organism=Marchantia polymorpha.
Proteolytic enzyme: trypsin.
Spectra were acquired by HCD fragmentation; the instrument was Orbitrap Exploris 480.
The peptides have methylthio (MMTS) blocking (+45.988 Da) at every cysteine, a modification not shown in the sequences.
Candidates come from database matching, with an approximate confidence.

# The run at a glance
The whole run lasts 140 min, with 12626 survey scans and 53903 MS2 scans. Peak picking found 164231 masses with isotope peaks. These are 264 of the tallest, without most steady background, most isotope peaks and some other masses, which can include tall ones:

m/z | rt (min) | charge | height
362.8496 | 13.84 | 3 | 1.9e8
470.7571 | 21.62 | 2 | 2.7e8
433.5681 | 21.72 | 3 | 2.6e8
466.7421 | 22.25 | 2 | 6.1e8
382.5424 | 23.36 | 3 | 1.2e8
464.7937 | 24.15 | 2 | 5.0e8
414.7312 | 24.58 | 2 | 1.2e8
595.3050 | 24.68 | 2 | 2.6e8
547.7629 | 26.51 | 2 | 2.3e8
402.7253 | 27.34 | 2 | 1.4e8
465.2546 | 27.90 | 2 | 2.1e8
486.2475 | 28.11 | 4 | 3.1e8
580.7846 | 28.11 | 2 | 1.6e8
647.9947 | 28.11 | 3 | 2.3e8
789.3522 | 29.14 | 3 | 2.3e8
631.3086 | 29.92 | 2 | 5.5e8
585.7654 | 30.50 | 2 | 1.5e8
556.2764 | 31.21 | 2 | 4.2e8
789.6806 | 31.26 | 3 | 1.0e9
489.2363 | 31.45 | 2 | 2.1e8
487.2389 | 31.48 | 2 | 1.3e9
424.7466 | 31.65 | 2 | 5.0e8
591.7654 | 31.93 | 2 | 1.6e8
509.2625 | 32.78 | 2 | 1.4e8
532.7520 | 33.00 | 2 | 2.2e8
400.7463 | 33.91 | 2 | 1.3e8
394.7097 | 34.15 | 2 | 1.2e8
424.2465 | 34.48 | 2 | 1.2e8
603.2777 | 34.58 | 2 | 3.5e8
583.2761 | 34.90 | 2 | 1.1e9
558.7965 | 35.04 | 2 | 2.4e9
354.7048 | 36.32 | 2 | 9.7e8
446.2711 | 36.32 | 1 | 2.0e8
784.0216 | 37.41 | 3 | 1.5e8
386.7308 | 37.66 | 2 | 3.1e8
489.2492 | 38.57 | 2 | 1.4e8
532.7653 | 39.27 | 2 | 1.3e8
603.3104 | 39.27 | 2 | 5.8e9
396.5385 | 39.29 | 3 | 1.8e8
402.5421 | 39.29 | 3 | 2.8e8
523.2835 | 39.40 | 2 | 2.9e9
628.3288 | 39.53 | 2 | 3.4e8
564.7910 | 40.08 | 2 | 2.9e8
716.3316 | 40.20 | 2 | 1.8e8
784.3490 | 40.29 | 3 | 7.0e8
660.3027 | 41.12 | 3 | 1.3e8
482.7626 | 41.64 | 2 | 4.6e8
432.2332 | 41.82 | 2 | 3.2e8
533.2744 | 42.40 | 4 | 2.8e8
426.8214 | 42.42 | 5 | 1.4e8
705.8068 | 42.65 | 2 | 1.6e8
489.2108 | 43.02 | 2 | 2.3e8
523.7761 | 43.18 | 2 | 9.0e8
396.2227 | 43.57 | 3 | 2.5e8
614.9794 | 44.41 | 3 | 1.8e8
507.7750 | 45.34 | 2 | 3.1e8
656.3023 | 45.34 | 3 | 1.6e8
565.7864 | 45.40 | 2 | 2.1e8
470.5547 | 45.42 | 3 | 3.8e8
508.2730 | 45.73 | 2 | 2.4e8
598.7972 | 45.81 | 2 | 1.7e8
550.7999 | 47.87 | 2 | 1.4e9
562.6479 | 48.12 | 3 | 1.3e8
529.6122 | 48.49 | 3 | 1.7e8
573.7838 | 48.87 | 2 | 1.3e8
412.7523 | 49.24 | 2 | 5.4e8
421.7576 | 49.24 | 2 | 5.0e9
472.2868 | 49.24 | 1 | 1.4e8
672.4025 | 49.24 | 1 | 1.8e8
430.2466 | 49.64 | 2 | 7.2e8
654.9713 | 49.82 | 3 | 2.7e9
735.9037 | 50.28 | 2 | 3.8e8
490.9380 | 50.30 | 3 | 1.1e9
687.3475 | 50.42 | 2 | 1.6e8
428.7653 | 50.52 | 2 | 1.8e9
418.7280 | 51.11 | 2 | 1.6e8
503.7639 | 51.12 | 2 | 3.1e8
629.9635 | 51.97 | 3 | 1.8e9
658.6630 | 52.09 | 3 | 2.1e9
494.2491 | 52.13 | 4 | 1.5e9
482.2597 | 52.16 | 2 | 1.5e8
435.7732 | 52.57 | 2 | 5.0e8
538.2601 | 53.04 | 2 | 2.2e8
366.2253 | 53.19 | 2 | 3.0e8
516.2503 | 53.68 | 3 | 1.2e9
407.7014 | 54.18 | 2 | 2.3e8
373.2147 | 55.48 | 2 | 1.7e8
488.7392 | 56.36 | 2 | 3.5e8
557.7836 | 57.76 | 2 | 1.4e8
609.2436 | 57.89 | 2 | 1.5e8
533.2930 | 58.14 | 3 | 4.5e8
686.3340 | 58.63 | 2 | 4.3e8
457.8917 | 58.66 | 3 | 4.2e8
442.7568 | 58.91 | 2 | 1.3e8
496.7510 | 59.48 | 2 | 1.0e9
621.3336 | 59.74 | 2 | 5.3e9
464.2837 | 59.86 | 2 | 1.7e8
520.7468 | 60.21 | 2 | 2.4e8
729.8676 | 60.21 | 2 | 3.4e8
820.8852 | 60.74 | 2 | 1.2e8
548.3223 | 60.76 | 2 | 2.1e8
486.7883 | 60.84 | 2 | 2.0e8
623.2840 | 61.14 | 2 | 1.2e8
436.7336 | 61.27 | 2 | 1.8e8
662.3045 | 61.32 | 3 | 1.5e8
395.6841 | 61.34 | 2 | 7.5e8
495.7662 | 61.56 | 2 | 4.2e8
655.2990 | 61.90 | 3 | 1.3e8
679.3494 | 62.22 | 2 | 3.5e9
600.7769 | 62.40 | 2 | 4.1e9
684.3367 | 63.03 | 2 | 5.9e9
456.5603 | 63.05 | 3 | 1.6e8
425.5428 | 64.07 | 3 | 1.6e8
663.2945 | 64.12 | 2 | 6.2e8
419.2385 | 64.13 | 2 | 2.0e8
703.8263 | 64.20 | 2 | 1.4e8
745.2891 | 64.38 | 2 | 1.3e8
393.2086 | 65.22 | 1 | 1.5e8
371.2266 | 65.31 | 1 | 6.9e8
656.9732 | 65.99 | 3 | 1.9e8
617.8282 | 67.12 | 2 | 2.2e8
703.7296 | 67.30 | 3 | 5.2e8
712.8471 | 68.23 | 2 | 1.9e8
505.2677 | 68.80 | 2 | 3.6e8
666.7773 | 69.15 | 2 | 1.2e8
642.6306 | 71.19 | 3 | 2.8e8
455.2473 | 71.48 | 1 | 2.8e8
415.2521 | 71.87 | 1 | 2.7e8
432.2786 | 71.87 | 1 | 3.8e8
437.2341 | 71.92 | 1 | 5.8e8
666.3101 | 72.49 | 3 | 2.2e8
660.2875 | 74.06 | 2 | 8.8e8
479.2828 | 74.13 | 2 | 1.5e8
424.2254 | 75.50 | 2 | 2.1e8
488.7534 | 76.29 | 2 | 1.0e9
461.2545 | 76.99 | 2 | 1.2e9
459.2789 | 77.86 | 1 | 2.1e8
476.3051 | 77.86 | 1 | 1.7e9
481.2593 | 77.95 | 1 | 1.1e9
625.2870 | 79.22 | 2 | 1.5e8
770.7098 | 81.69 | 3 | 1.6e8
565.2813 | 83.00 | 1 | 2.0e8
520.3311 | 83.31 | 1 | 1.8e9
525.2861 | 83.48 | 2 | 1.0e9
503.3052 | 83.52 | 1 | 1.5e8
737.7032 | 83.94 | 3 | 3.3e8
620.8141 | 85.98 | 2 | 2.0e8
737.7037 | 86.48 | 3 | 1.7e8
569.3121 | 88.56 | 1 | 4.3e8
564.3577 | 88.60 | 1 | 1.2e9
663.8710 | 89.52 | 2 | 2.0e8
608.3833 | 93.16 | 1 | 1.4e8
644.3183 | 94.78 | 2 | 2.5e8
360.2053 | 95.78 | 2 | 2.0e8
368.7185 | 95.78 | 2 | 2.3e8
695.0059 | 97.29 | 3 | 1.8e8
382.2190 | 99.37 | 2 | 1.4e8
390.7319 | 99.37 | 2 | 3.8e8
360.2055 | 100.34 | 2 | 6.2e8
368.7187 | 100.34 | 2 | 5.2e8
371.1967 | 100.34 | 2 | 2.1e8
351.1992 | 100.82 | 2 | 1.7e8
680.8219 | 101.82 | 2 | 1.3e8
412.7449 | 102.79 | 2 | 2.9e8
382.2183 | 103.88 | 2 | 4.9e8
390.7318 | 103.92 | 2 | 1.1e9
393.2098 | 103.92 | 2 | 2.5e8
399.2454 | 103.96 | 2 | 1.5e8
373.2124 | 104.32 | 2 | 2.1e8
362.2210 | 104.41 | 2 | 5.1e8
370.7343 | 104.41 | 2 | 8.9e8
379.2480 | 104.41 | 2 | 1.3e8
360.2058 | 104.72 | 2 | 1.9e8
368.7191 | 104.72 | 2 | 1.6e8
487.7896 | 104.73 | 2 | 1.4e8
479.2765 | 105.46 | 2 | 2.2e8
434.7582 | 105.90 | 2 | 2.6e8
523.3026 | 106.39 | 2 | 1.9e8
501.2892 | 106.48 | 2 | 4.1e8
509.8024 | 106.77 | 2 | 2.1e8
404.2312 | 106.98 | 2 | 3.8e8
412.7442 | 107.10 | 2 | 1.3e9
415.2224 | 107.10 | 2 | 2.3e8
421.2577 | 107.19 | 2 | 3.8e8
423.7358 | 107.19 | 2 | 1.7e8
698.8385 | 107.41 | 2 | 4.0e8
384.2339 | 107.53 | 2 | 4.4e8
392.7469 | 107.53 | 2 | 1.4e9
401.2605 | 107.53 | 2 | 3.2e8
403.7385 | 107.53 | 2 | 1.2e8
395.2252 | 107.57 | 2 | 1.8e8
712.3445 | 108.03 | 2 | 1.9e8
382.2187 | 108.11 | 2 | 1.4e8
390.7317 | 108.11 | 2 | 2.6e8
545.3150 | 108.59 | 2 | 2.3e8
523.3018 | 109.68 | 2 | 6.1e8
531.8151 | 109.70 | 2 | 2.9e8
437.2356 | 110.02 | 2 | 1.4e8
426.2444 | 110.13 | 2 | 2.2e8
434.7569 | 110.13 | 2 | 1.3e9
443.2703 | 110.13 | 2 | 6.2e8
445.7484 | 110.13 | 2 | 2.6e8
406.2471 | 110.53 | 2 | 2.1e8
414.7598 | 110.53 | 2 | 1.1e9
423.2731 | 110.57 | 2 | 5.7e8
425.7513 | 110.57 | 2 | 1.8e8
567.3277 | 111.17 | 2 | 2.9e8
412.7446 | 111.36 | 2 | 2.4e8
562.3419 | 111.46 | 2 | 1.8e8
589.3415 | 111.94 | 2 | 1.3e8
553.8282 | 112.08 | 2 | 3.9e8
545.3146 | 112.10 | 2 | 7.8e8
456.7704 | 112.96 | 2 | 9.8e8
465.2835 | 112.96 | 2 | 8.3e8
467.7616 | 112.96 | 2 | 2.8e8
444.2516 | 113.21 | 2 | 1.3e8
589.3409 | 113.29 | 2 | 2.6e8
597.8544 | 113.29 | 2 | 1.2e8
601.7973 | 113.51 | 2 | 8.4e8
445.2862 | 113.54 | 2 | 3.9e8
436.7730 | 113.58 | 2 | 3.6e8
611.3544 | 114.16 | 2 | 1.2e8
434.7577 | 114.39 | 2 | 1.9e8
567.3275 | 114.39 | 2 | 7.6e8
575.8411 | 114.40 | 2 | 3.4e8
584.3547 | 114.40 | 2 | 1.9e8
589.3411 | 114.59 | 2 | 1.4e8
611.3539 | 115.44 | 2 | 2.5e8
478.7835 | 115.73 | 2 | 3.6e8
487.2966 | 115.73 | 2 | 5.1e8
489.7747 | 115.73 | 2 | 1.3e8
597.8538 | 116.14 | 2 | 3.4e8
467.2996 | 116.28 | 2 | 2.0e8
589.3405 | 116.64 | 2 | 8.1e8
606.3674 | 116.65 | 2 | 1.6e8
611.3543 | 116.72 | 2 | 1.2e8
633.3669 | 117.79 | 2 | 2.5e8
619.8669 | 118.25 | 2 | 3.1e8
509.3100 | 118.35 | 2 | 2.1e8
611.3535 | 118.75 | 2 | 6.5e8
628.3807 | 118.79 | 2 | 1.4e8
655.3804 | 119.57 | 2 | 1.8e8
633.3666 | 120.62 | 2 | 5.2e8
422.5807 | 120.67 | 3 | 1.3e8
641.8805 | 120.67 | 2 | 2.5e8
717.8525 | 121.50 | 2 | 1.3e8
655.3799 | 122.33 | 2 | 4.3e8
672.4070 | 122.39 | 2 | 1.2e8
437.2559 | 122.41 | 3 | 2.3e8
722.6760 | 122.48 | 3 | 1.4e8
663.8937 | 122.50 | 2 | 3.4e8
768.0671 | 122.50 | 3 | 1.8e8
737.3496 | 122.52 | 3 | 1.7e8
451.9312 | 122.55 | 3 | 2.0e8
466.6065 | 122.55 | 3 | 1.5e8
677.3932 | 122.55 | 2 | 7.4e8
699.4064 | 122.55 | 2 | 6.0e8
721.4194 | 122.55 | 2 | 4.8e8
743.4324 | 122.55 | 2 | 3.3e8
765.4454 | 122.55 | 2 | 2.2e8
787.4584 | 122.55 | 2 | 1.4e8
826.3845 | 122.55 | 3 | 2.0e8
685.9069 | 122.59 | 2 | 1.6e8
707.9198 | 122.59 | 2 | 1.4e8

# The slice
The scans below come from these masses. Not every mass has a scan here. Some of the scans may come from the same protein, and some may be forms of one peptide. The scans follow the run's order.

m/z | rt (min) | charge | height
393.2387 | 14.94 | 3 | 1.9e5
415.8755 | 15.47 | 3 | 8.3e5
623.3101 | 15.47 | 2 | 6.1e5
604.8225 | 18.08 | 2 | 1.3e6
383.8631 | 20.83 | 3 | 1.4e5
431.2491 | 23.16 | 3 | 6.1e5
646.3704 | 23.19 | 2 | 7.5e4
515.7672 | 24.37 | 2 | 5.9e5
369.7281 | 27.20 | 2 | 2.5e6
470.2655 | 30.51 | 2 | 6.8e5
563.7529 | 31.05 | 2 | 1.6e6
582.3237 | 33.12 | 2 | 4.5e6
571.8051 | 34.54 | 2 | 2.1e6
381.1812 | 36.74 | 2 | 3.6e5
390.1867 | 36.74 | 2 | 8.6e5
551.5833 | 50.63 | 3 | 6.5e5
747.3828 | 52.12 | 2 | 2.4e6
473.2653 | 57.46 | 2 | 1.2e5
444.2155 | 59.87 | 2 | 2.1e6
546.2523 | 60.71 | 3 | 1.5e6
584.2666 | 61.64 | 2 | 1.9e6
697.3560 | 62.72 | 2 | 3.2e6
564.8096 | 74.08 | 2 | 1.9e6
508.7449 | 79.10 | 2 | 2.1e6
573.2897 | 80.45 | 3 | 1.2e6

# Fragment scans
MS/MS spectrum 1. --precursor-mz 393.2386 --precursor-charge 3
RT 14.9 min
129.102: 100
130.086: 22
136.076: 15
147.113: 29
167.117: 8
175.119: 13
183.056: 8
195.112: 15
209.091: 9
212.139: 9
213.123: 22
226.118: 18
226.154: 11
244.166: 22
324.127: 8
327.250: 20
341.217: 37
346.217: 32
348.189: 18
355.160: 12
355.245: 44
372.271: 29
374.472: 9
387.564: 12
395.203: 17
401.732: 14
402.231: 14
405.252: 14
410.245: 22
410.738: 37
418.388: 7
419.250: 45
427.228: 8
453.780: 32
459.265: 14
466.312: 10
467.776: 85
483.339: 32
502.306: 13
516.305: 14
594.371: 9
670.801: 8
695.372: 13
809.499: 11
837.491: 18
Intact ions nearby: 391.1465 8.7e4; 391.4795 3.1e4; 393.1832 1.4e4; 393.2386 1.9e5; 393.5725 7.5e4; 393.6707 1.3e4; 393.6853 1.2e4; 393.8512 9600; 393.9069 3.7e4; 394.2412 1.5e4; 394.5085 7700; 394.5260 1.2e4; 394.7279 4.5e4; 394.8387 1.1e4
Annotated peaks:
y1-H2O: 129.102
y1-NH3: 130.086
y1: 147.113
PP-CO internal: 167.117
PP internal: 195.112
PQ internal: 226.118
y2-H2O: 226.154
y2: 244.166
a3: 327.250
y3: 341.217
b6-NH3^2+: 346.217
y6^2+: 348.189
PQE internal: 355.160
b3: 355.245
precursor-NH3^3+: 387.564
b7-H2O^2+: 410.245
b7-NH3^2+: 410.738
b7^2+: 419.250
b8-NH3^2+: 459.265
b4-NH3: 466.312
b8^2+: 467.776
b4: 483.339
b9^2+: 516.305
y6: 695.372
a7: 809.499
b7: 837.491
Putative peptide: RVVKPQEPPK (99%)

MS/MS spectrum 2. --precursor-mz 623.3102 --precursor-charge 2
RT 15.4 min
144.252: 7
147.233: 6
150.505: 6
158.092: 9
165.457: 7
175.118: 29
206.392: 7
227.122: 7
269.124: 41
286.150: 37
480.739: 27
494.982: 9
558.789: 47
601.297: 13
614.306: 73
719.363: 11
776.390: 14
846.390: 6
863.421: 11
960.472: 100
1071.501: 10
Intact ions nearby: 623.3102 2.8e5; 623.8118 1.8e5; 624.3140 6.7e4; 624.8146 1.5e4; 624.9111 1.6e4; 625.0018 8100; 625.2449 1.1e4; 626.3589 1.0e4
Annotated peaks:
y1-NH3: 158.092
y1: 175.118
b2-NH3: 269.124
b2: 286.150
y10^2+: 480.739
y11^2+: 558.789
precursor-H2O^2+: 614.306
y7: 719.363
y8: 776.390
y9-NH3: 846.390
y9: 863.421
y10: 960.472
b11: 1071.501
Putative peptide: ERPSGPSTSTAR (99%)

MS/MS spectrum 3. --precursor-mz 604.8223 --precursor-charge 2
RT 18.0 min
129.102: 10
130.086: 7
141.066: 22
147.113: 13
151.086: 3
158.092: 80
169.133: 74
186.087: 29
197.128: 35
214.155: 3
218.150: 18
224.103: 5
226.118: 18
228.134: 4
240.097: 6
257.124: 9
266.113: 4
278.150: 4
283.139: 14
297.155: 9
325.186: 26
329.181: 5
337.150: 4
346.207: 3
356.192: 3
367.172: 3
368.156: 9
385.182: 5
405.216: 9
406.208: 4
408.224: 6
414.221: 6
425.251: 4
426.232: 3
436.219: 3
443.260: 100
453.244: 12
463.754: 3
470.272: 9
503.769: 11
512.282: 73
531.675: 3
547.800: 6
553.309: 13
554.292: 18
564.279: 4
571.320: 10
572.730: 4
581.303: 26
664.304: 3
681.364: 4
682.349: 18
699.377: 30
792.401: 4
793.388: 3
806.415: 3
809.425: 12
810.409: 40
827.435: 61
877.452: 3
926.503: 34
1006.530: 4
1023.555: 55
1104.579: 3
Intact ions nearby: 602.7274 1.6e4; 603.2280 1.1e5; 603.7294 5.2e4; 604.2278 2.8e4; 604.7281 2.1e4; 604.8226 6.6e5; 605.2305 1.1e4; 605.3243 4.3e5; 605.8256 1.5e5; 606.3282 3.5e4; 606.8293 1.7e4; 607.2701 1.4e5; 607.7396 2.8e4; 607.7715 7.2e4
Annotated peaks:
y1-H2O: 129.102
y1-NH3: 130.086
y1: 147.113
a2: 158.092
PV-CO internal: 169.133
b2: 186.087
PV internal: 197.128
y2: 218.150
QP internal: 226.118
VQ internal: 228.134
QQ internal: 257.124
b3-NH3: 266.113
b3: 283.139
PQA internal: 297.155
PVQ internal: 325.186
y3-NH3: 329.181
y3: 346.207
VQQ internal: 356.192
QQQ internal: 385.182
y7^2+: 414.221
y4-H2O: 425.251
y4-NH3: 426.232
y4: 443.260
PVQQ internal: 453.244
y8^2+: 463.754
y9-NH3^2+: 503.769
y9^2+: 512.282
y10^2+: 547.800
y5-NH3: 554.292
y5: 571.320
PVQQQ internal: 581.303
y6-NH3: 682.349
y6: 699.377
y7-NH3: 810.409
y7: 827.435
y8: 926.503
y9-NH3: 1006.530
y9: 1023.555
Putative peptide: NAPVQQQPQAK (99%)

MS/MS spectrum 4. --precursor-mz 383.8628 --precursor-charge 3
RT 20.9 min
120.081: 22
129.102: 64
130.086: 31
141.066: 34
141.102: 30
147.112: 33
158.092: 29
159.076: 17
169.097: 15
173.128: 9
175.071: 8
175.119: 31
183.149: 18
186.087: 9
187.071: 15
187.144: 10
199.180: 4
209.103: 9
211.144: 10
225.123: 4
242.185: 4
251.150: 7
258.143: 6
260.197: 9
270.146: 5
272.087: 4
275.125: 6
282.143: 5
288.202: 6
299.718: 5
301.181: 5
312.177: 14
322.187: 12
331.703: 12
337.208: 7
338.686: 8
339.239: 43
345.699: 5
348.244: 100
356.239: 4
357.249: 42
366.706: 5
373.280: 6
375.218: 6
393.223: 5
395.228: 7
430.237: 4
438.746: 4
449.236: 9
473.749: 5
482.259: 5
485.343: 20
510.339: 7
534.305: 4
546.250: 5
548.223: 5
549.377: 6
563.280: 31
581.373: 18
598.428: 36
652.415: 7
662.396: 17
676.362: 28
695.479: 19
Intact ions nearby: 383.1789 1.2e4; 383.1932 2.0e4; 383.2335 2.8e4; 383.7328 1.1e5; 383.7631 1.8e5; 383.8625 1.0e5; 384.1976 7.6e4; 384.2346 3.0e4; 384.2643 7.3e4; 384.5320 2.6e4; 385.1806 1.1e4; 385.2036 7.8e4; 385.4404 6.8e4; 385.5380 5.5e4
Annotated peaks:
y1-NH3: 158.092
a2: 159.076
y1: 175.119
b2: 187.071
y3^2+: 225.123
y4^2+: 282.143
y2: 312.177
y5^2+: 338.686
y6^2+: 395.228
y7^2+: 438.746
y3: 449.236
y8-NH3^2+: 473.749
y8^2+: 482.259
y4-NH3: 546.250
y4: 563.280
y5: 676.362
Putative peptide: ADSSILNHHR (99%)

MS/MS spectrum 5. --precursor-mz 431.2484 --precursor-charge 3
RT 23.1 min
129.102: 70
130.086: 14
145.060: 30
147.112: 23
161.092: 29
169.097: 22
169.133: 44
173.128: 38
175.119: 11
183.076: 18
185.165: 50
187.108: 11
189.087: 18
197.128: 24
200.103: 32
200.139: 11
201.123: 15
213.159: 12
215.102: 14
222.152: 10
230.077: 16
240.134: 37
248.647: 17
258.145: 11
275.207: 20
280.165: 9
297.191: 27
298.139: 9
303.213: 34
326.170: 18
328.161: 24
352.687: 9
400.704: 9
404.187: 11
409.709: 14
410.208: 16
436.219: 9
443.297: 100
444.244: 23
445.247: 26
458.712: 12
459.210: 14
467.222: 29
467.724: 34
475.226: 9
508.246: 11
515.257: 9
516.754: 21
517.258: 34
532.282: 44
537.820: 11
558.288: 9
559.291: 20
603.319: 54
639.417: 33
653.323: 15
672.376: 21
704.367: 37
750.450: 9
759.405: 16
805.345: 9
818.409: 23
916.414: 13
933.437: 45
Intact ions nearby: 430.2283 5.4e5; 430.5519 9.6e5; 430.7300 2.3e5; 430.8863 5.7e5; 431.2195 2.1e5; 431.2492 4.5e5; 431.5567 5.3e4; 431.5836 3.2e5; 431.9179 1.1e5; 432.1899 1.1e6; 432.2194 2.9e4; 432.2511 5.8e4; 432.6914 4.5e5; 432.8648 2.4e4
Annotated peaks:
y1-H2O: 129.102
y1-NH3: 130.086
y1: 147.112
b2-NH3: 183.076
b2: 200.103
y4^2+: 222.152
y2: 275.207
PAK internal: 297.191
PVE internal: 326.170
b3: 328.161
y4: 443.297
y10-H2O^2+: 537.820
y6: 639.417
b6: 653.323
y7-H2O: 750.450
Putative peptide: AQQPVEPVPAKK (99%)

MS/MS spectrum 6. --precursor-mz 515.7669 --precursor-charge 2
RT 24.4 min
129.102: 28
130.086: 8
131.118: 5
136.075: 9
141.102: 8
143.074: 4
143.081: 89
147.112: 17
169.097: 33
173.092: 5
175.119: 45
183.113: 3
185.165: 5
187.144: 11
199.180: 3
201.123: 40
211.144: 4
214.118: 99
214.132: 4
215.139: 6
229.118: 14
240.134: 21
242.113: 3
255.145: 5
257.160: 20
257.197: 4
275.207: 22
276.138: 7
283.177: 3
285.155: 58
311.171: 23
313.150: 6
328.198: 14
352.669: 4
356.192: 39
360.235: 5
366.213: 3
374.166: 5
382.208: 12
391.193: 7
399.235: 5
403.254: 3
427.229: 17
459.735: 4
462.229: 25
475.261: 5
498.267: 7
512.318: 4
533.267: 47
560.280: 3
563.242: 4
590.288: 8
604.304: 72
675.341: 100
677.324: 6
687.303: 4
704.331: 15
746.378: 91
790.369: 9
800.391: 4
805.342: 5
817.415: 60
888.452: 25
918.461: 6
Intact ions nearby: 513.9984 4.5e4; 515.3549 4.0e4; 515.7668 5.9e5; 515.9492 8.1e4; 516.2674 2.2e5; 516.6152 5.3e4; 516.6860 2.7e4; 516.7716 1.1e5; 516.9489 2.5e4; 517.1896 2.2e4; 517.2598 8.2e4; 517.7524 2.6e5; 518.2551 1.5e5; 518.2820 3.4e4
Annotated peaks:
b2: 143.081
AT internal: 173.092
y1: 175.119
b3: 214.118
a4: 257.160
b4: 285.155
a5: 328.198
b5: 356.192
y3-NH3: 374.166
y3: 391.193
a6: 399.235
b6: 427.229
y4: 462.229
b7: 498.267
y5: 533.267
y6: 604.304
y7: 675.341
y8: 746.378
y9-NH3: 800.391
y9: 817.415
y10: 888.452
Putative peptide: AAAAAAAAATDR (99%)

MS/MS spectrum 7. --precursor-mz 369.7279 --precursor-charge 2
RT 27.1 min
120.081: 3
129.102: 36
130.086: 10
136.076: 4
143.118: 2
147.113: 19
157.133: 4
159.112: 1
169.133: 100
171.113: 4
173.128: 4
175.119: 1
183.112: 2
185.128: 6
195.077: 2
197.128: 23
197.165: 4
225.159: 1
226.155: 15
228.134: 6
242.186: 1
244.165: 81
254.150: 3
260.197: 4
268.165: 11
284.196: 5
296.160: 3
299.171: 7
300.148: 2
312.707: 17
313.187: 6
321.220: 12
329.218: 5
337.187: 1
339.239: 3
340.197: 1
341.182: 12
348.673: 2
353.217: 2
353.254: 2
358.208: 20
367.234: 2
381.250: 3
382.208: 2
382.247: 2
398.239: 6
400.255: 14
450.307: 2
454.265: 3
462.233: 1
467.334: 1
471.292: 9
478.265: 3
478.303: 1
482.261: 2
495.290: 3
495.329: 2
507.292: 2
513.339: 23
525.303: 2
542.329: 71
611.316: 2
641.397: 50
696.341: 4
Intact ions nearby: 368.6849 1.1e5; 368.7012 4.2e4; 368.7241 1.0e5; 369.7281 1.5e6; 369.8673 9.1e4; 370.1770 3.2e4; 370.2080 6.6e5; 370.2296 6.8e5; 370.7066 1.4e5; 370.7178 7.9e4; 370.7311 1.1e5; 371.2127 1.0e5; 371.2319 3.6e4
Annotated peaks:
y1-H2O: 129.102
y1-NH3: 130.086
VA-CO internal: 143.118
y1: 147.113
AL-CO internal: 157.133
a2: 169.133
VA internal: 171.113
AL internal: 185.128
b2: 197.128
y2-H2O: 226.155
LN internal: 228.134
y2: 244.165
b3: 268.165
VAL internal: 284.196
ALN internal: 299.171
y3-H2O: 340.197
y3-NH3: 341.182
a4: 353.254
y3: 358.208
b4: 381.250
VALN internal: 398.239
y4-NH3: 454.265
y4: 471.292
b5-NH3: 478.265
b5: 495.290
y5-NH3: 525.303
y5: 542.329
y6: 641.397
Putative peptide: PVALNPK (99%)

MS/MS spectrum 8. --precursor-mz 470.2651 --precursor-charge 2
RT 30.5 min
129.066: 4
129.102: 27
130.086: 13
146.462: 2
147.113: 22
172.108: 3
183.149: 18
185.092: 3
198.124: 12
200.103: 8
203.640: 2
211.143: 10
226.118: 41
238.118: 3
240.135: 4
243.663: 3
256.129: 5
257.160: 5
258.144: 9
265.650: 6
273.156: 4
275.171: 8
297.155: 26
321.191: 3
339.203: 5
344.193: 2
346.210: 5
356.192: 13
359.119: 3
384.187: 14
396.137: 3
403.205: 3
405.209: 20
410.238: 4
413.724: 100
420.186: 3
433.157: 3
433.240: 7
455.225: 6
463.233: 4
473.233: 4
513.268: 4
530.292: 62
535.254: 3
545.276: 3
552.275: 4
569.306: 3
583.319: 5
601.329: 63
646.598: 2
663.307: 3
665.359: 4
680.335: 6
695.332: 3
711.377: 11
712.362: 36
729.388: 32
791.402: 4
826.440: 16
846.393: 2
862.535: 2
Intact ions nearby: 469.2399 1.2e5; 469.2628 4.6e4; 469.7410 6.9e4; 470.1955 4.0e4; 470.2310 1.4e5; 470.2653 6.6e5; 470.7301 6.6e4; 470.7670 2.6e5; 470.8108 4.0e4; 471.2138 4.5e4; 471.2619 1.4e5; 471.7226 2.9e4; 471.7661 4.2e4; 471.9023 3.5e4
Annotated peaks:
y1-H2O: 129.102
y1-NH3: 130.086
y1: 147.113
QA-CO internal: 172.108
a2: 183.149
PS internal: 185.092
PQ-CO internal: 198.124
QA internal: 200.103
b2: 211.143
PQ internal: 226.118
APS-H2O internal: 238.118
APS internal: 256.129
y2-H2O: 257.160
y2-NH3: 258.144
y5^2+: 265.650
y2: 275.171
PQA internal: 297.155
b3-H2O: 321.191
b3: 339.203
y3: 346.210
y7-H2O^2+: 356.192
QAPS internal: 384.187
y8-NH3^2+: 405.209
b4: 410.238
y8^2+: 413.724
y4: 433.240
y5-NH3: 513.268
y5: 530.292
PQAPSA internal: 552.275
y6-H2O: 583.319
y6: 601.329
b7: 665.359
y7-H2O: 711.377
y7-NH3: 712.362
y7: 729.388
y8: 826.440
Putative peptide: LPQAPSAQK (99%)

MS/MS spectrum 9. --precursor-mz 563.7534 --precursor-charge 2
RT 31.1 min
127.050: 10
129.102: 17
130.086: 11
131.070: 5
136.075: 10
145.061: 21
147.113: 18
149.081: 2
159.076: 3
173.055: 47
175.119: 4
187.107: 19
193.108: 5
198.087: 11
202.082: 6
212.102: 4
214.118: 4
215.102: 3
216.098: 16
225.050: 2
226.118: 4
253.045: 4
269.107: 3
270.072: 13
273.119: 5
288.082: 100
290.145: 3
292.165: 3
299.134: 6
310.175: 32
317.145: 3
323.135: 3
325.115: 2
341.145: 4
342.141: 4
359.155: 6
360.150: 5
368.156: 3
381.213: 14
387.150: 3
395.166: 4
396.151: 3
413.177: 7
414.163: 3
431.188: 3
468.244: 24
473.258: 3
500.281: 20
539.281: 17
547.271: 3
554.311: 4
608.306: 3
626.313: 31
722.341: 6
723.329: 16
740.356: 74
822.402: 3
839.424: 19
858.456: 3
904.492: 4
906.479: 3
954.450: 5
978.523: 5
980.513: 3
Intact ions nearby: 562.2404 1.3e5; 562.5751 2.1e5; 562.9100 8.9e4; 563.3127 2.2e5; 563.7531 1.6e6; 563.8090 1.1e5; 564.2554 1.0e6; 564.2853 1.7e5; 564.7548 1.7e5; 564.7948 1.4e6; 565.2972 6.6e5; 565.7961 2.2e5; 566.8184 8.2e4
Annotated peaks:
y1-H2O: 129.102
y1-NH3: 130.086
imm Y: 136.075
a2: 145.061
y1: 147.113
SA internal: 159.076
b2: 173.055
DV-CO internal: 187.107
NS internal: 202.082
VN internal: 214.118
DV internal: 215.102
b3-H2O: 270.072
NSA internal: 273.119
b3: 288.082
y2-H2O: 292.165
y2: 310.175
SASA internal: 317.145
a4: 359.155
NSAS internal: 360.150
y3: 381.213
b4: 387.150
y4: 468.244
y5: 539.281
y6-H2O: 608.306
y6: 626.313
y7-H2O: 722.341
y7-NH3: 723.329
y7: 740.356
y8-NH3: 822.402
y8: 839.424
y9: 954.450
Putative peptide: DGDVNSASAYK (99%)

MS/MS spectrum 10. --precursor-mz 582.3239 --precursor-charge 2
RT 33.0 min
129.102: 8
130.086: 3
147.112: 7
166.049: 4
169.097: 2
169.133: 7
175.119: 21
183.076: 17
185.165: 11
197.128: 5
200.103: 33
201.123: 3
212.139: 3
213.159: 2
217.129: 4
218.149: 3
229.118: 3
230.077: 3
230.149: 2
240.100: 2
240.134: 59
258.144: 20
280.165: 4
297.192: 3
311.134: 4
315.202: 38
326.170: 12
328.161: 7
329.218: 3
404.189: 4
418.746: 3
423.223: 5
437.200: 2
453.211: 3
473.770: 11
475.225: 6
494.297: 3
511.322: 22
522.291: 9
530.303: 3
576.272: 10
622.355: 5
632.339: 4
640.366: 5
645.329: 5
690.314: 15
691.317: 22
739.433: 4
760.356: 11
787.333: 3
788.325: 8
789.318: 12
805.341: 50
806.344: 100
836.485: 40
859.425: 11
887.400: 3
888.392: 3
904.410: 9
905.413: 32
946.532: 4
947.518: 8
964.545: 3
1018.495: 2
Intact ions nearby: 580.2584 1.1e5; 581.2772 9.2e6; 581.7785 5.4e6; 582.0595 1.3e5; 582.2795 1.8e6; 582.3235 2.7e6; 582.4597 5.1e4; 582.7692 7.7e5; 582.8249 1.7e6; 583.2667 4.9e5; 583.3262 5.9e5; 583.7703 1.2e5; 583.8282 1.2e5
Against scan 5, this peptide measures about 128.09 Da lighter. The peaks in common include that scan's b2, b3 and y1. Moved by the same mass: scan 5's y4 to 315.202 (y3 here), y6 to 511.322 (y5 here).
Annotated peaks:
y1-H2O: 129.102
y1-NH3: 130.086
y1: 147.112
b2-NH3: 183.076
b2: 200.103
y2-NH3: 201.123
y2: 218.149
y3-H2O: 297.192
b3-NH3: 311.134
y3: 315.202
PVE internal: 326.170
b3: 328.161
y8^2+: 418.746
PVEP internal: 423.223
y9-H2O^2+: 473.770
y5-NH3: 494.297
y5: 511.322
PVEPV internal: 522.291
y6-H2O: 622.355
y6: 640.366
y7: 739.433
y8: 836.485
y9-H2O: 946.532
y9-NH3: 947.518
y9: 964.545
Putative peptide: AQQPVEPVPAK (99%)

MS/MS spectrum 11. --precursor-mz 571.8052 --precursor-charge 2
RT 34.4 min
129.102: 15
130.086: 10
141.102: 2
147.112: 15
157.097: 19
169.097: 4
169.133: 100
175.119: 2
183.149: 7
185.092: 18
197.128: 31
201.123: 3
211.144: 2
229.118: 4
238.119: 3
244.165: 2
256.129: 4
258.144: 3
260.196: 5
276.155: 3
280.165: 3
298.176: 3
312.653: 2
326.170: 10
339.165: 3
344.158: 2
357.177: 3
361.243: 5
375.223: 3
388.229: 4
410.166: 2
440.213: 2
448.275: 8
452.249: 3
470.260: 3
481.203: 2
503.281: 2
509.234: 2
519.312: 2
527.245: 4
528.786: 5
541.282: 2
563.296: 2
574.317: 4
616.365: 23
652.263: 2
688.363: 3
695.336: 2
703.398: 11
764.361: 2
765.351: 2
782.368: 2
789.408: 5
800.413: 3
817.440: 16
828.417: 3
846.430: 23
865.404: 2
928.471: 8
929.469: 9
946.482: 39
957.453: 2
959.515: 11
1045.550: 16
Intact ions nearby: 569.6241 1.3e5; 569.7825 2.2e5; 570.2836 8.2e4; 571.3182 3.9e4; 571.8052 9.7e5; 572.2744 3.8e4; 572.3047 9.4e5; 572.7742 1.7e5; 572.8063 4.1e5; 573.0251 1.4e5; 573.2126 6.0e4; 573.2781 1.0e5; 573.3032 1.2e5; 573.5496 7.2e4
Annotated peaks:
y1-H2O: 129.102
y1-NH3: 130.086
PA-CO internal: 141.102
y1: 147.112
SP-CO internal: 157.097
PA internal: 169.097
a2: 169.133
SP internal: 185.092
b2: 197.128
VE-CO internal: 201.123
VE internal: 229.118
SPA-H2O internal: 238.119
SPA internal: 256.129
y2: 260.196
a3: 298.176
b3: 326.170
PAST internal: 357.177
y3: 361.243
b4: 440.213
y4: 448.275
PASTL internal: 470.260
b5-H2O: 509.234
y5: 519.312
b5: 527.245
precursor-NH3^2+: 563.296
y6: 616.365
b7: 695.336
y7: 703.398
b8-H2O: 764.361
b8: 782.368
y8-NH3: 800.413
y8: 817.440
b9-H2O: 865.404
y9-H2O: 928.471
y9-H2O isotope: 929.469
y9: 946.482
y10: 1045.550
Putative peptide: PVENSPASTLK (99%)

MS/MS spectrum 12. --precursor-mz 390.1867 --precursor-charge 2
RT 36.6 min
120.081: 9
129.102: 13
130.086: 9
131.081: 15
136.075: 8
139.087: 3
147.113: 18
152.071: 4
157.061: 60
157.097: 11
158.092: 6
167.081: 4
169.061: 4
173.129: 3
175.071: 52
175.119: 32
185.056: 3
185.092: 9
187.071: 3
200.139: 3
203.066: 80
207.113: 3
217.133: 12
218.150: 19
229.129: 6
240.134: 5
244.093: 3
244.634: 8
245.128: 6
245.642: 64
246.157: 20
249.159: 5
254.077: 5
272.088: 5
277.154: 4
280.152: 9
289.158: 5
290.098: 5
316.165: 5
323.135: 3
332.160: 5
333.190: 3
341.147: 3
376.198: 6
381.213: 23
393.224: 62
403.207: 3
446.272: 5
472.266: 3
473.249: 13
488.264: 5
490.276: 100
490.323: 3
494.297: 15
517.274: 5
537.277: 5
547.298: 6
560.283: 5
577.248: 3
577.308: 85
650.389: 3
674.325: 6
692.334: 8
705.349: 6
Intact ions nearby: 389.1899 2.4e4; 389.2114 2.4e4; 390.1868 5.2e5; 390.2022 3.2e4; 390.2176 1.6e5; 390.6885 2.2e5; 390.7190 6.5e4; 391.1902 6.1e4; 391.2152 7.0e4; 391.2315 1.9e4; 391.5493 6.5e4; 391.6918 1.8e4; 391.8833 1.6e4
Annotated peaks:
imm F: 120.081
SP-CO internal: 157.097
y1-NH3: 158.092
SP-H2O internal: 167.081
a2: 175.071
y1: 175.119
b2-H2O: 185.056
SP internal: 185.092
b2: 203.066
PF-CO internal: 217.133
y2-NH3: 229.129
PF internal: 245.128
y4^2+: 245.642
y2: 246.157
b3-H2O: 272.088
y5-H2O^2+: 280.152
y5^2+: 289.158
b3: 290.098
PFA internal: 316.165
SPF internal: 332.160
y3-NH3: 376.198
y3: 393.224
y4-H2O: 472.266
y4-NH3: 473.249
y4: 490.276
y5-NH3: 560.283
y5: 577.308
y6-H2O: 674.325
y6: 692.334
Putative peptide: SDSPFAR (99%)

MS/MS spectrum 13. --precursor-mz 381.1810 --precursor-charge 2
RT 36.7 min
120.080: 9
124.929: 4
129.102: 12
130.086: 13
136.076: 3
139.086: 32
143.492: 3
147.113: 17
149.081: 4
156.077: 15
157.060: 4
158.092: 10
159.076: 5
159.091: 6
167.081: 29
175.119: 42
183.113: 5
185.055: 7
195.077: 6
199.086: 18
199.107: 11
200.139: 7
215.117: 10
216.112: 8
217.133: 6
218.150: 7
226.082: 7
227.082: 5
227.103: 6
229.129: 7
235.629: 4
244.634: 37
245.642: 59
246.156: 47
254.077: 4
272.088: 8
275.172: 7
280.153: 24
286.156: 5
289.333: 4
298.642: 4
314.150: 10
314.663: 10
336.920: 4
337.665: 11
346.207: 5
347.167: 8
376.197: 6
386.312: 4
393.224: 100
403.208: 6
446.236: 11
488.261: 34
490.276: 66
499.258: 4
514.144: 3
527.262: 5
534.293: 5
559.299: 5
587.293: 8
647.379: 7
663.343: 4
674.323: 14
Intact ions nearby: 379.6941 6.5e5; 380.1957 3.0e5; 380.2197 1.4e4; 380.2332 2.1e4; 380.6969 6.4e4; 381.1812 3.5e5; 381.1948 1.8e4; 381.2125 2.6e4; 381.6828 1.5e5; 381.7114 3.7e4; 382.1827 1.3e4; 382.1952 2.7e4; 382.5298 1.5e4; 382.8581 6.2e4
Relative to scan 12, the neutral mass is about 18.01 Da lighter. The peaks in common include scan 12's y1, y2, y3, y4 and y4^2+. Shifted by that mass, divided by the ion's charge: that scan's b3 to 272.088, y5 to 559.299, y5^2+ to 280.153, y6 to 674.323.
Annotated peaks:
imm F: 120.080
S(-h2o)P-CO internal: 139.086
y1-NH3: 158.092
S(-h2o)P internal: 167.081
y1: 175.119
b2-H2O: 185.055
y2-NH3: 229.129
y4^2+: 245.642
y2: 246.156
b3-H2O: 254.077
b3: 272.088
y5^2+: 280.153
S(-h2o)PF internal: 314.150
y6^2+: 337.665
y3-NH3: 376.197
y3: 393.224
y4: 490.276
y5: 559.299
y6: 674.323
Putative peptide: SDS(-h2o)PFAR (80%); alternatively SD(-h2o)SPFAR (5%)
The fragments leave the site open.

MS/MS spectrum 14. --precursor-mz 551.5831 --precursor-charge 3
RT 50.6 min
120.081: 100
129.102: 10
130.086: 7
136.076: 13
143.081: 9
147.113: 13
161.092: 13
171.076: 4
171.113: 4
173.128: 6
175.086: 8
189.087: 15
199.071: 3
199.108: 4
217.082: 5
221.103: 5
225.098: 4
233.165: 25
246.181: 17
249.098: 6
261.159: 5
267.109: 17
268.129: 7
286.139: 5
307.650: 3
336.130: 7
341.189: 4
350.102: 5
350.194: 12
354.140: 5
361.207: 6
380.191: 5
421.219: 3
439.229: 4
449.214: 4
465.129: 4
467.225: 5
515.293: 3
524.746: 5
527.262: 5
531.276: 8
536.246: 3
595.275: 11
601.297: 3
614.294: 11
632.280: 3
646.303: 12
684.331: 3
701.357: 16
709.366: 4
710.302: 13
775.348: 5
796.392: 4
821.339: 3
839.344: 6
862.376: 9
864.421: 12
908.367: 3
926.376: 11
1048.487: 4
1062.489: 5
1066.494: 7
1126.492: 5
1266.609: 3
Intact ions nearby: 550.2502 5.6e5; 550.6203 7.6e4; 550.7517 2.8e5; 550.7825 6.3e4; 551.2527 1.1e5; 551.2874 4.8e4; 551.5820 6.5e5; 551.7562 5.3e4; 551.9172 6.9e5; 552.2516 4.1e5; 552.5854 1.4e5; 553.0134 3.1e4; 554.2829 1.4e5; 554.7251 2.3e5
Annotated peaks:
imm F: 120.081
y1-H2O: 129.102
y1-NH3: 130.086
y1: 147.113
SE-CO internal: 189.087
SE-H2O internal: 199.071
SE internal: 217.082
HS internal: 225.098
a2: 233.165
y2: 246.181
EH-H2O internal: 249.098
b2: 261.159
EH internal: 267.109
b5^2+: 307.650
EHS-H2O internal: 336.130
DSM(ox) internal: 350.102
EHS internal: 354.140
y3: 361.207
LEH internal: 380.191
DSM(ox)D internal: 465.129
LEHS internal: 467.225
b4: 527.262
y5-CH4SO: 531.276
y5: 595.275
b5: 614.294
y11^2+: 632.280
y6-CH4SO: 646.303
b6-H2O: 709.366
y6: 710.302
y7-CH4SO: 775.348
b7-H2O: 796.392
y7-H2O: 821.339
y7: 839.344
y8-CH4SO: 862.376
y8-H2O: 908.367
y8: 926.376
y10-CH4SO: 1062.489
y10: 1126.492
Putative peptide: FLEHSISEDSM(ox)DVK (90%)

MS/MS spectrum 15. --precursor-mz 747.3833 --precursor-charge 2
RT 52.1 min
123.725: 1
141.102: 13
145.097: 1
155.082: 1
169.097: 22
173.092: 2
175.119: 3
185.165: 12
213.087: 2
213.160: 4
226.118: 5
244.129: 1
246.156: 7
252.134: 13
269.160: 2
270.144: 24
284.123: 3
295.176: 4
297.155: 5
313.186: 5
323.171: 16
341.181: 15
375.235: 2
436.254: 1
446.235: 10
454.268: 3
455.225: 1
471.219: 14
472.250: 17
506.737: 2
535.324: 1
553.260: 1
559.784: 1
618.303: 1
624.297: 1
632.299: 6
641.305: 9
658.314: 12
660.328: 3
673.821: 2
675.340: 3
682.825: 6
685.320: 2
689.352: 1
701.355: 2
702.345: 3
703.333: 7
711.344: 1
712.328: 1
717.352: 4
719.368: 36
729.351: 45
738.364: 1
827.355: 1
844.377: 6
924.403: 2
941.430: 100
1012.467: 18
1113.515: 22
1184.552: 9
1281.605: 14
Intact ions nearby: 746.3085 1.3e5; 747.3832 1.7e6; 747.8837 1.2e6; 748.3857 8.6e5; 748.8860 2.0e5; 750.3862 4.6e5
Annotated peaks:
PA-CO internal: 141.102
AT-CO internal: 145.097
AT-H2O internal: 155.082
PA internal: 169.097
AT internal: 173.092
y1: 175.119
a2: 185.165
PD internal: 213.087
b2: 213.160
ATA-H2O internal: 226.118
ATA internal: 244.129
y2: 246.156
PAT-H2O internal: 252.134
PAT internal: 270.144
APD internal: 284.123
PATA internal: 341.181
y4: 446.235
y9^2+: 471.219
y10^2+: 506.737
b6-H2O: 535.324
PATAPD internal: 553.260
y13-H2O^2+: 632.299
y13^2+: 641.305
y6: 658.314
y7-H2O: 711.344
y7-NH3: 712.328
y7: 729.351
y8-NH3: 827.355
y8: 844.377
y9-NH3: 924.403
y9: 941.430
y10: 1012.467
y11: 1113.515
y12: 1184.552
y13: 1281.605
Putative peptide: LVPATAPDAPDAEAR (99%)

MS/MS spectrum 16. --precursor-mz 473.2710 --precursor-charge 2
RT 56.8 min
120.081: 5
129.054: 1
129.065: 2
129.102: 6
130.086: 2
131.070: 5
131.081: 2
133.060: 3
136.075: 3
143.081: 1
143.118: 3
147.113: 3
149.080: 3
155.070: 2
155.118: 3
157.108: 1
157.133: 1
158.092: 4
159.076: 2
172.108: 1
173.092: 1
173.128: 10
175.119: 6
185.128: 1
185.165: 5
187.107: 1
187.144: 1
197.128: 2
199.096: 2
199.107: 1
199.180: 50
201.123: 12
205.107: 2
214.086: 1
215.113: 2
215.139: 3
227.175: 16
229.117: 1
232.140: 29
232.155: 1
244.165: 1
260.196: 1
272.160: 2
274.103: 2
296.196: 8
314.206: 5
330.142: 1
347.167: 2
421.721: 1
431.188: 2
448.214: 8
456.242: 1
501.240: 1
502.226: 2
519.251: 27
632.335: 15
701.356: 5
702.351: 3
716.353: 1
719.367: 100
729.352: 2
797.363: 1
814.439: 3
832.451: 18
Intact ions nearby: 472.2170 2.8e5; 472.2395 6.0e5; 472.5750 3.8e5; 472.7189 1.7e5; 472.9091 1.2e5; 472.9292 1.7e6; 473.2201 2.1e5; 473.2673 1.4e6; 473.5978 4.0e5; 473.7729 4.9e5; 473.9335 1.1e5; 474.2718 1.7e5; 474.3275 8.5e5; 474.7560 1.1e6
Annotated peaks:
y1-H2O: 157.108
LA-CO internal: 157.133
y1-NH3: 158.092
AT internal: 173.092
LS-CO internal: 173.128
y1: 175.119
LA internal: 185.128
a2: 199.180
LS internal: 201.123
y2-NH3: 215.113
b2: 227.175
y2: 232.140
SLA internal: 272.160
TDG internal: 274.103
b3-H2O: 296.196
b3: 314.206
y3-NH3: 330.142
y3: 347.167
y4-NH3: 431.188
y4: 448.214
y5-H2O: 501.240
y5-NH3: 502.226
y5: 519.251
y6: 632.335
y7-H2O: 701.356
y7: 719.367
y8-H2O: 814.439
y8: 832.451
Putative peptide: ILSLATDGR (99%)

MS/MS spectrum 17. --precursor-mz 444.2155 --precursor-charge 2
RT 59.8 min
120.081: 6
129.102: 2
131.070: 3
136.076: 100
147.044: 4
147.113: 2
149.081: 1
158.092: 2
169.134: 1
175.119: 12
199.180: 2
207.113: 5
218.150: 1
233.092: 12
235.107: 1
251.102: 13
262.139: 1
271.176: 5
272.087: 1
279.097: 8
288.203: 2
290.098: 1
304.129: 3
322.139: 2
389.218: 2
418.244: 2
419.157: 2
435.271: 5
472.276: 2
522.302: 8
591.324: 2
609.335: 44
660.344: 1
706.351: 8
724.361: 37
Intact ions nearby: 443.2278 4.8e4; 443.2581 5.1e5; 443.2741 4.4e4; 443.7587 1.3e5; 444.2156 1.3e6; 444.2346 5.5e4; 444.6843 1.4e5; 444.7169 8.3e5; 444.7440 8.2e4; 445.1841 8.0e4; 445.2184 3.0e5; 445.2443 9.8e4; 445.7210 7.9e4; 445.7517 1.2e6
Annotated peaks:
imm F: 120.081
imm Y: 136.076
y1-NH3: 158.092
y1: 175.119
SF-CO internal: 207.113
SF internal: 235.107
a2: 251.102
y2-NH3: 271.176
DSS-H2O internal: 272.087
b2: 279.097
y2: 288.203
DSS internal: 290.098
SSF-H2O internal: 304.129
SSF internal: 322.139
y3-NH3: 418.244
y3: 435.271
y4: 522.302
y5-H2O: 591.324
y5: 609.335
y6-H2O: 706.351
y6: 724.361
Putative peptide: YDSSFLR (99%)

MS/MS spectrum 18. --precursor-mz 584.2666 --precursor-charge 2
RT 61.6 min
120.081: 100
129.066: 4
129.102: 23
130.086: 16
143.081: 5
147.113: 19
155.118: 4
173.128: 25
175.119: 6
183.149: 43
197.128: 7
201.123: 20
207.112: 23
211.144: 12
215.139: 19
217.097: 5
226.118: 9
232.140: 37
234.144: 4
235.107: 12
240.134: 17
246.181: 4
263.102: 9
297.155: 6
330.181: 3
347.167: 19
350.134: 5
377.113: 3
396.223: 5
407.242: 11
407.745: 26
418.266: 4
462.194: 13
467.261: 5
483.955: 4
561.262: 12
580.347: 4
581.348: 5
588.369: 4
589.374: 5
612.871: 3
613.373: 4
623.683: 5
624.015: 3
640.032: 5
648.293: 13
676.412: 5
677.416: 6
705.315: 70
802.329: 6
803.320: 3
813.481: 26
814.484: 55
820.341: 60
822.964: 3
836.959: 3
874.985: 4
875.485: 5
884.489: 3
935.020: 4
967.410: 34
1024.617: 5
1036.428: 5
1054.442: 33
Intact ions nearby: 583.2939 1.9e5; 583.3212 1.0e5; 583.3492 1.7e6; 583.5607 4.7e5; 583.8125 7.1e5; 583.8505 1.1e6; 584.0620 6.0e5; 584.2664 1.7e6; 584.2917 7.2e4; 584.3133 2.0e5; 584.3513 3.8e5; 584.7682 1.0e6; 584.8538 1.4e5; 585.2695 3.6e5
Annotated peaks:
imm F: 120.081
a2: 173.128
y1: 175.119
b2: 201.123
SF-CO internal: 207.112
SF-H2O internal: 217.097
y2: 232.140
SF internal: 235.107
FD internal: 263.102
b3-H2O: 330.181
y3: 347.167
SFD internal: 350.134
y4: 462.194
y5: 561.262
y6: 648.293
y7: 705.315
y8-H2O: 802.329
y8-NH3: 803.320
y8: 820.341
y9: 967.410
y10-H2O: 1036.428
y10: 1054.442
Putative peptide: LSFDGSVDDGR (99%)

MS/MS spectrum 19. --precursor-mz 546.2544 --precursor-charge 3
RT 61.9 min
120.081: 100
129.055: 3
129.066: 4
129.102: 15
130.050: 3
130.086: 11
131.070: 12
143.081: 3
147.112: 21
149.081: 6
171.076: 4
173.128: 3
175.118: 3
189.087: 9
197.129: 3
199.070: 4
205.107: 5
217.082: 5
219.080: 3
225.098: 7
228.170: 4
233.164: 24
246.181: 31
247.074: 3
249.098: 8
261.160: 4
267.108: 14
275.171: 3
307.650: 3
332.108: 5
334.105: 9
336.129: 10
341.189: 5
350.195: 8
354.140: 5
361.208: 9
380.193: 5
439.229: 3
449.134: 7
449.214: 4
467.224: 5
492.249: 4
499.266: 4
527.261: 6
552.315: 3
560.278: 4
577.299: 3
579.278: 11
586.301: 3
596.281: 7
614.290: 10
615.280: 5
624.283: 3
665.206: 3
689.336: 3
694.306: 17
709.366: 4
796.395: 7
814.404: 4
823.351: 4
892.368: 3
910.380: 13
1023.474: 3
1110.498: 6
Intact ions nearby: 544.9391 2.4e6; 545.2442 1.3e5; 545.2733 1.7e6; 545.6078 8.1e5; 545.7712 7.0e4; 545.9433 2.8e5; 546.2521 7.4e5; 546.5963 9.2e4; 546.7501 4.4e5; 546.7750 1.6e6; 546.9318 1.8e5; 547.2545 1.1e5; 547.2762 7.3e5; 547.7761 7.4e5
Compared with scan 14, the neutral mass is about 15.99 Da lighter. Recurring here: that scan's b2, b4, b5, b5^2+, y1, y2 and y3. Moved by the same mass: scan 14's y5 to 579.278, y6 to 694.306, y7 to 823.351, y8 to 910.380, y10 to 1110.498.
Annotated peaks:
imm F: 120.081
y1-H2O: 129.102
y1-NH3: 130.086
y1: 147.112
SE-CO internal: 189.087
SE-H2O internal: 199.070
SE internal: 217.082
SM internal: 219.080
HS internal: 225.098
y2-H2O: 228.170
a2: 233.164
y2: 246.181
MD internal: 247.074
EH-H2O internal: 249.098
b2: 261.160
EH internal: 267.108
b5^2+: 307.650
SED internal: 332.108
DSM internal: 334.105
EHS-H2O internal: 336.129
EHS internal: 354.140
y3: 361.208
LEH internal: 380.193
DSMD internal: 449.134
LEHS internal: 467.224
y4: 492.249
a4: 499.266
b4: 527.261
y5: 579.278
a5: 586.301
b5-H2O: 596.281
b5: 614.290
y11-H2O^2+: 615.280
y11^2+: 624.283
y6: 694.306
b6-H2O: 709.366
b7-H2O: 796.395
b7: 814.404
y7: 823.351
y8-H2O: 892.368
y8: 910.380
y9: 1023.474
y10: 1110.498
Putative peptide: FLEHSISEDSMDVK (99%)

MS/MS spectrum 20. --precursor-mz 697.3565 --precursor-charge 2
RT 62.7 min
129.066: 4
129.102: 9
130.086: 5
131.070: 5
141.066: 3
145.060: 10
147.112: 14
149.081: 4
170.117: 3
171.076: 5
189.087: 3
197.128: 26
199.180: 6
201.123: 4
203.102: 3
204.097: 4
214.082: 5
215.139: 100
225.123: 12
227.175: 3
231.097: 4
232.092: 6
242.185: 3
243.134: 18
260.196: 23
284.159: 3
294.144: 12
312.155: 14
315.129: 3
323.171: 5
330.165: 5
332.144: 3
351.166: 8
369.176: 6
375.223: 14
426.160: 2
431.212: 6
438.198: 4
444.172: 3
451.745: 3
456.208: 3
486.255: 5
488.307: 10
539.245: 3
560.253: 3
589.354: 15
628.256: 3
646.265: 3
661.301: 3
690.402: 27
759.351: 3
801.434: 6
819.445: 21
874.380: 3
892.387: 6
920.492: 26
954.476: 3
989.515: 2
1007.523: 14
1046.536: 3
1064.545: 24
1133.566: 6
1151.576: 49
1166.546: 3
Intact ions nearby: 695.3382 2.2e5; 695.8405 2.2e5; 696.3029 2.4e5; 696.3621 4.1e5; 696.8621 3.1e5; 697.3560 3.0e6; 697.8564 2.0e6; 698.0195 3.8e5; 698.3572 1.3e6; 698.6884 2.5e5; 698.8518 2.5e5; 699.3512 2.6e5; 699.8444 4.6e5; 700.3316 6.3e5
Annotated peaks:
y1-H2O: 129.102
y1-NH3: 130.086
SG internal: 145.060
y1: 147.112
ST-H2O internal: 171.076
ST internal: 189.087
LS internal: 201.123
TT internal: 203.102
SGS-H2O internal: 214.082
a2: 215.139
b2-H2O: 225.123
TE internal: 231.097
SGS internal: 232.092
y2-H2O: 242.185
b2: 243.134
y2: 260.196
b3-H2O: 312.155
b3: 330.165
TET internal: 332.144
b4-H2O: 369.176
y3: 375.223
TTLD internal: 431.212
y8-H2O^2+: 451.745
b5-H2O: 456.208
y4: 488.307
y5: 589.354
y6: 690.402
y7-H2O: 801.434
y7: 819.445
y8: 920.492
y9-H2O: 989.515
y9: 1007.523
y10-H2O: 1046.536
y10: 1064.545
y11-H2O: 1133.566
y11: 1151.576
Putative peptide: ELSGSTETTLDLK (99%)

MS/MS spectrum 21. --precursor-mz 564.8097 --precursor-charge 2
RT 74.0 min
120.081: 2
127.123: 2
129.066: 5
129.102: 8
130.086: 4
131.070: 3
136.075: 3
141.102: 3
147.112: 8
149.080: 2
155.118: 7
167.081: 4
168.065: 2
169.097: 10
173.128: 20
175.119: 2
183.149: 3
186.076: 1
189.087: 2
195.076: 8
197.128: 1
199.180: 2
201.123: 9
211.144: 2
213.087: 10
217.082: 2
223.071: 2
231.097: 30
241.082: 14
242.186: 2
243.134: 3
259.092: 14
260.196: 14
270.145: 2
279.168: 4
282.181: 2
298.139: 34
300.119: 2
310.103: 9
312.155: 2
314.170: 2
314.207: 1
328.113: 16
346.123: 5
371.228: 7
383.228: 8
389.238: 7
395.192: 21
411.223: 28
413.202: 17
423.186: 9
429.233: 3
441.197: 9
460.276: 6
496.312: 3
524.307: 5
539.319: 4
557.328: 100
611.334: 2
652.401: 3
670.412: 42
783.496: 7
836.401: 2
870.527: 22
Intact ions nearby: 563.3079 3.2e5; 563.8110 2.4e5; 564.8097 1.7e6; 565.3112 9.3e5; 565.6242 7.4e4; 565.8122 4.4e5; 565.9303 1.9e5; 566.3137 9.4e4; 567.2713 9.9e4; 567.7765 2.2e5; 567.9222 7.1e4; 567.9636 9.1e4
Annotated peaks:
y1-H2O: 129.102
y1-NH3: 130.086
PA-CO internal: 141.102
y1: 147.112
PA internal: 169.097
SI-CO internal: 173.128
LP-CO internal: 183.149
ES-CO internal: 189.087
SI internal: 201.123
LP internal: 211.144
ES internal: 217.082
a2: 231.097
b2-H2O: 241.082
y2-H2O: 242.186
EL internal: 243.134
b2: 259.092
y2: 260.196
y5^2+: 279.168
LPA internal: 282.181
PAE internal: 298.139
AEL internal: 314.170
SIL internal: 314.207
b3-H2O: 328.113
b3: 346.123
y3-H2O: 371.228
y3: 389.238
LPAE internal: 411.223
b4-H2O: 441.197
y4: 460.276
y5-H2O: 539.319
y5: 557.328
y6-H2O: 652.401
y6: 670.412
y7: 783.496
y8: 870.527
Putative peptide: EESILPAELK (99%)

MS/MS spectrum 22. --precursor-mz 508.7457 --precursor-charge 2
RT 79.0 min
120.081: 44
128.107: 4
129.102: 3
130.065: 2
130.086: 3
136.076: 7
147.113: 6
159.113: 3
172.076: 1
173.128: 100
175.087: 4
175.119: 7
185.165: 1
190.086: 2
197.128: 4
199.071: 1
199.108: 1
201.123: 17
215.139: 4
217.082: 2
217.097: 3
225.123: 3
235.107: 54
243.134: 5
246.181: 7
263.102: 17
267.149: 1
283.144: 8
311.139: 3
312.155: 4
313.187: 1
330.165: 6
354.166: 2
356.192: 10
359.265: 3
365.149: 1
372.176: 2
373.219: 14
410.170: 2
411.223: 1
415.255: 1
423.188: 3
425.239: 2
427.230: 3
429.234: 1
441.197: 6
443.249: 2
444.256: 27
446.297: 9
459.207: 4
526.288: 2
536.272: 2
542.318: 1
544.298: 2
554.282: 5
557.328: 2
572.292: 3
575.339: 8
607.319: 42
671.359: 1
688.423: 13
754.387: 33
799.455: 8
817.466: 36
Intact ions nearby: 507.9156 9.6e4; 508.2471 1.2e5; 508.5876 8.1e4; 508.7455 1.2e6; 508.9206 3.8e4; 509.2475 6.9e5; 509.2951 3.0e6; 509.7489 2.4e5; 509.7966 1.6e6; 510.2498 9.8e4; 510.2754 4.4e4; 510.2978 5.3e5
Annotated peaks:
imm F: 120.081
imm Y: 136.076
y1: 175.119
PT internal: 199.108
a2: 235.107
b2: 263.102
FY-CO internal: 283.144
FY internal: 311.139
y3-NH3: 356.192
y3: 373.219
b3: 410.170
y4-NH3: 427.230
y4: 444.256
y5: 607.319
y6: 754.387
Putative peptide: DFFYAPTR (98%)

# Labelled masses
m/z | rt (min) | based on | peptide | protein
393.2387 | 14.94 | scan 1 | RVVKPQEPPK | Uncharacterized protein (A0AAF6BXC8)
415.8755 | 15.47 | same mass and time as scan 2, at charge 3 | ERPSGPSTSTAR | Casein kinase II subunit beta (A0A176VJX7)
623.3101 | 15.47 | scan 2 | ERPSGPSTSTAR | Casein kinase II subunit beta (A0A176VJX7)
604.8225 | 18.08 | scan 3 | NAPVQQQPQAK | Uncharacterized protein (A0AAF6BXC8)
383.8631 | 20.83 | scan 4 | ADSSILNHHR | Uncharacterized protein (A0AAF6BXC8)
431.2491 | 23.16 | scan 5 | AQQPVEPVPAKK | Nitrate reductase (A0A176VXJ2)
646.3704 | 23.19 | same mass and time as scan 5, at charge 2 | AQQPVEPVPAKK | Nitrate reductase (A0A176VXJ2)
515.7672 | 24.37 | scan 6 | AAAAAAAAATDR | Uncharacterized protein (A0AAF6BXC8)
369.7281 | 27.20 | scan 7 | PVALNPK | Nitrate reductase (A0A176VXJ2)
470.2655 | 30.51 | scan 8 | LPQAPSAQK | Uncharacterized protein (A0AAF6BXC8)
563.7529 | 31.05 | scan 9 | DGDVNSASAYK | Nitrate reductase (A0A176VXJ2)
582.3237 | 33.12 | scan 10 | AQQPVEPVPAK | Nitrate reductase (A0A176VXJ2)
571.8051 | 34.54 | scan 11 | PVENSPASTLK | DUF4057 domain-containing protein (A0AAF6ALY6)
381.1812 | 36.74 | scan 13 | SDS(-h2o)PFAR (site uncertain) | Uncharacterized protein (A0AAF6BXC8)
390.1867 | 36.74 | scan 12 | SDSPFAR | Uncharacterized protein (A0AAF6BXC8)
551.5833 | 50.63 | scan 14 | FLEHSISEDSM(ox)DVK | Uncharacterized protein (A0AAF6BXC8)
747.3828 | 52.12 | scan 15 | LVPATAPDAPDAEAR | Uncharacterized protein (A0AAF6BXC8)
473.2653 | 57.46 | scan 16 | ILSLATDGR | Casein kinase II subunit beta (A0A176VJX7)
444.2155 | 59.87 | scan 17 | YDSSFLR | Uncharacterized protein (A0AAF6BXC8)
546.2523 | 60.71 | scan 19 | FLEHSISEDSMDVK | Uncharacterized protein (A0AAF6BXC8)
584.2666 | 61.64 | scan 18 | LSFDGSVDDGR | Uncharacterized protein (A0AAF6BXC8)
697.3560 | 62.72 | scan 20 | ELSGSTETTLDLK | DUF4057 domain-containing protein (A0AAF6ALY6)
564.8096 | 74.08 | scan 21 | EESILPAELK | Uncharacterized protein (A0AAF6BXC8)
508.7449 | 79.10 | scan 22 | DFFYAPTR | Uncharacterized protein (A0AAF6BXC8)
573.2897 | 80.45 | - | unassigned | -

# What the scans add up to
- Scans 1, 3, 4, 6, 8, 12, 13, 14, 15, 17, 18, 19, 21 and 22: 12 peptides of Uncharacterized protein (Mp_7g08290, A0AAF6BXC8). These scans cover residues 19-39, 69-78, 124-135, 199-226, 525-539, 545-554, 706-712, 762-768 and 847-860 of its 887 residues.
- Scans 2 and 16: 2 peptides of Casein kinase II subunit beta (AXG93_1817s1030, A0A176VJX7). These scans cover residues 6-14 and 55-66 of its 234 residues.
- Scans 5, 7, 9 and 10: 4 peptides of Nitrate reductase (AXG93_3217s1190, A0A176VXJ2). These scans cover residues 14-24, 702-713 and 844-850 of its 1102 residues.
- Scans 11 and 20: 2 peptides of DUF4057 domain-containing protein (Mp_1g05870, A0AAF6ALY6). These scans cover residues 2-12 and 201-213 of its 363 residues.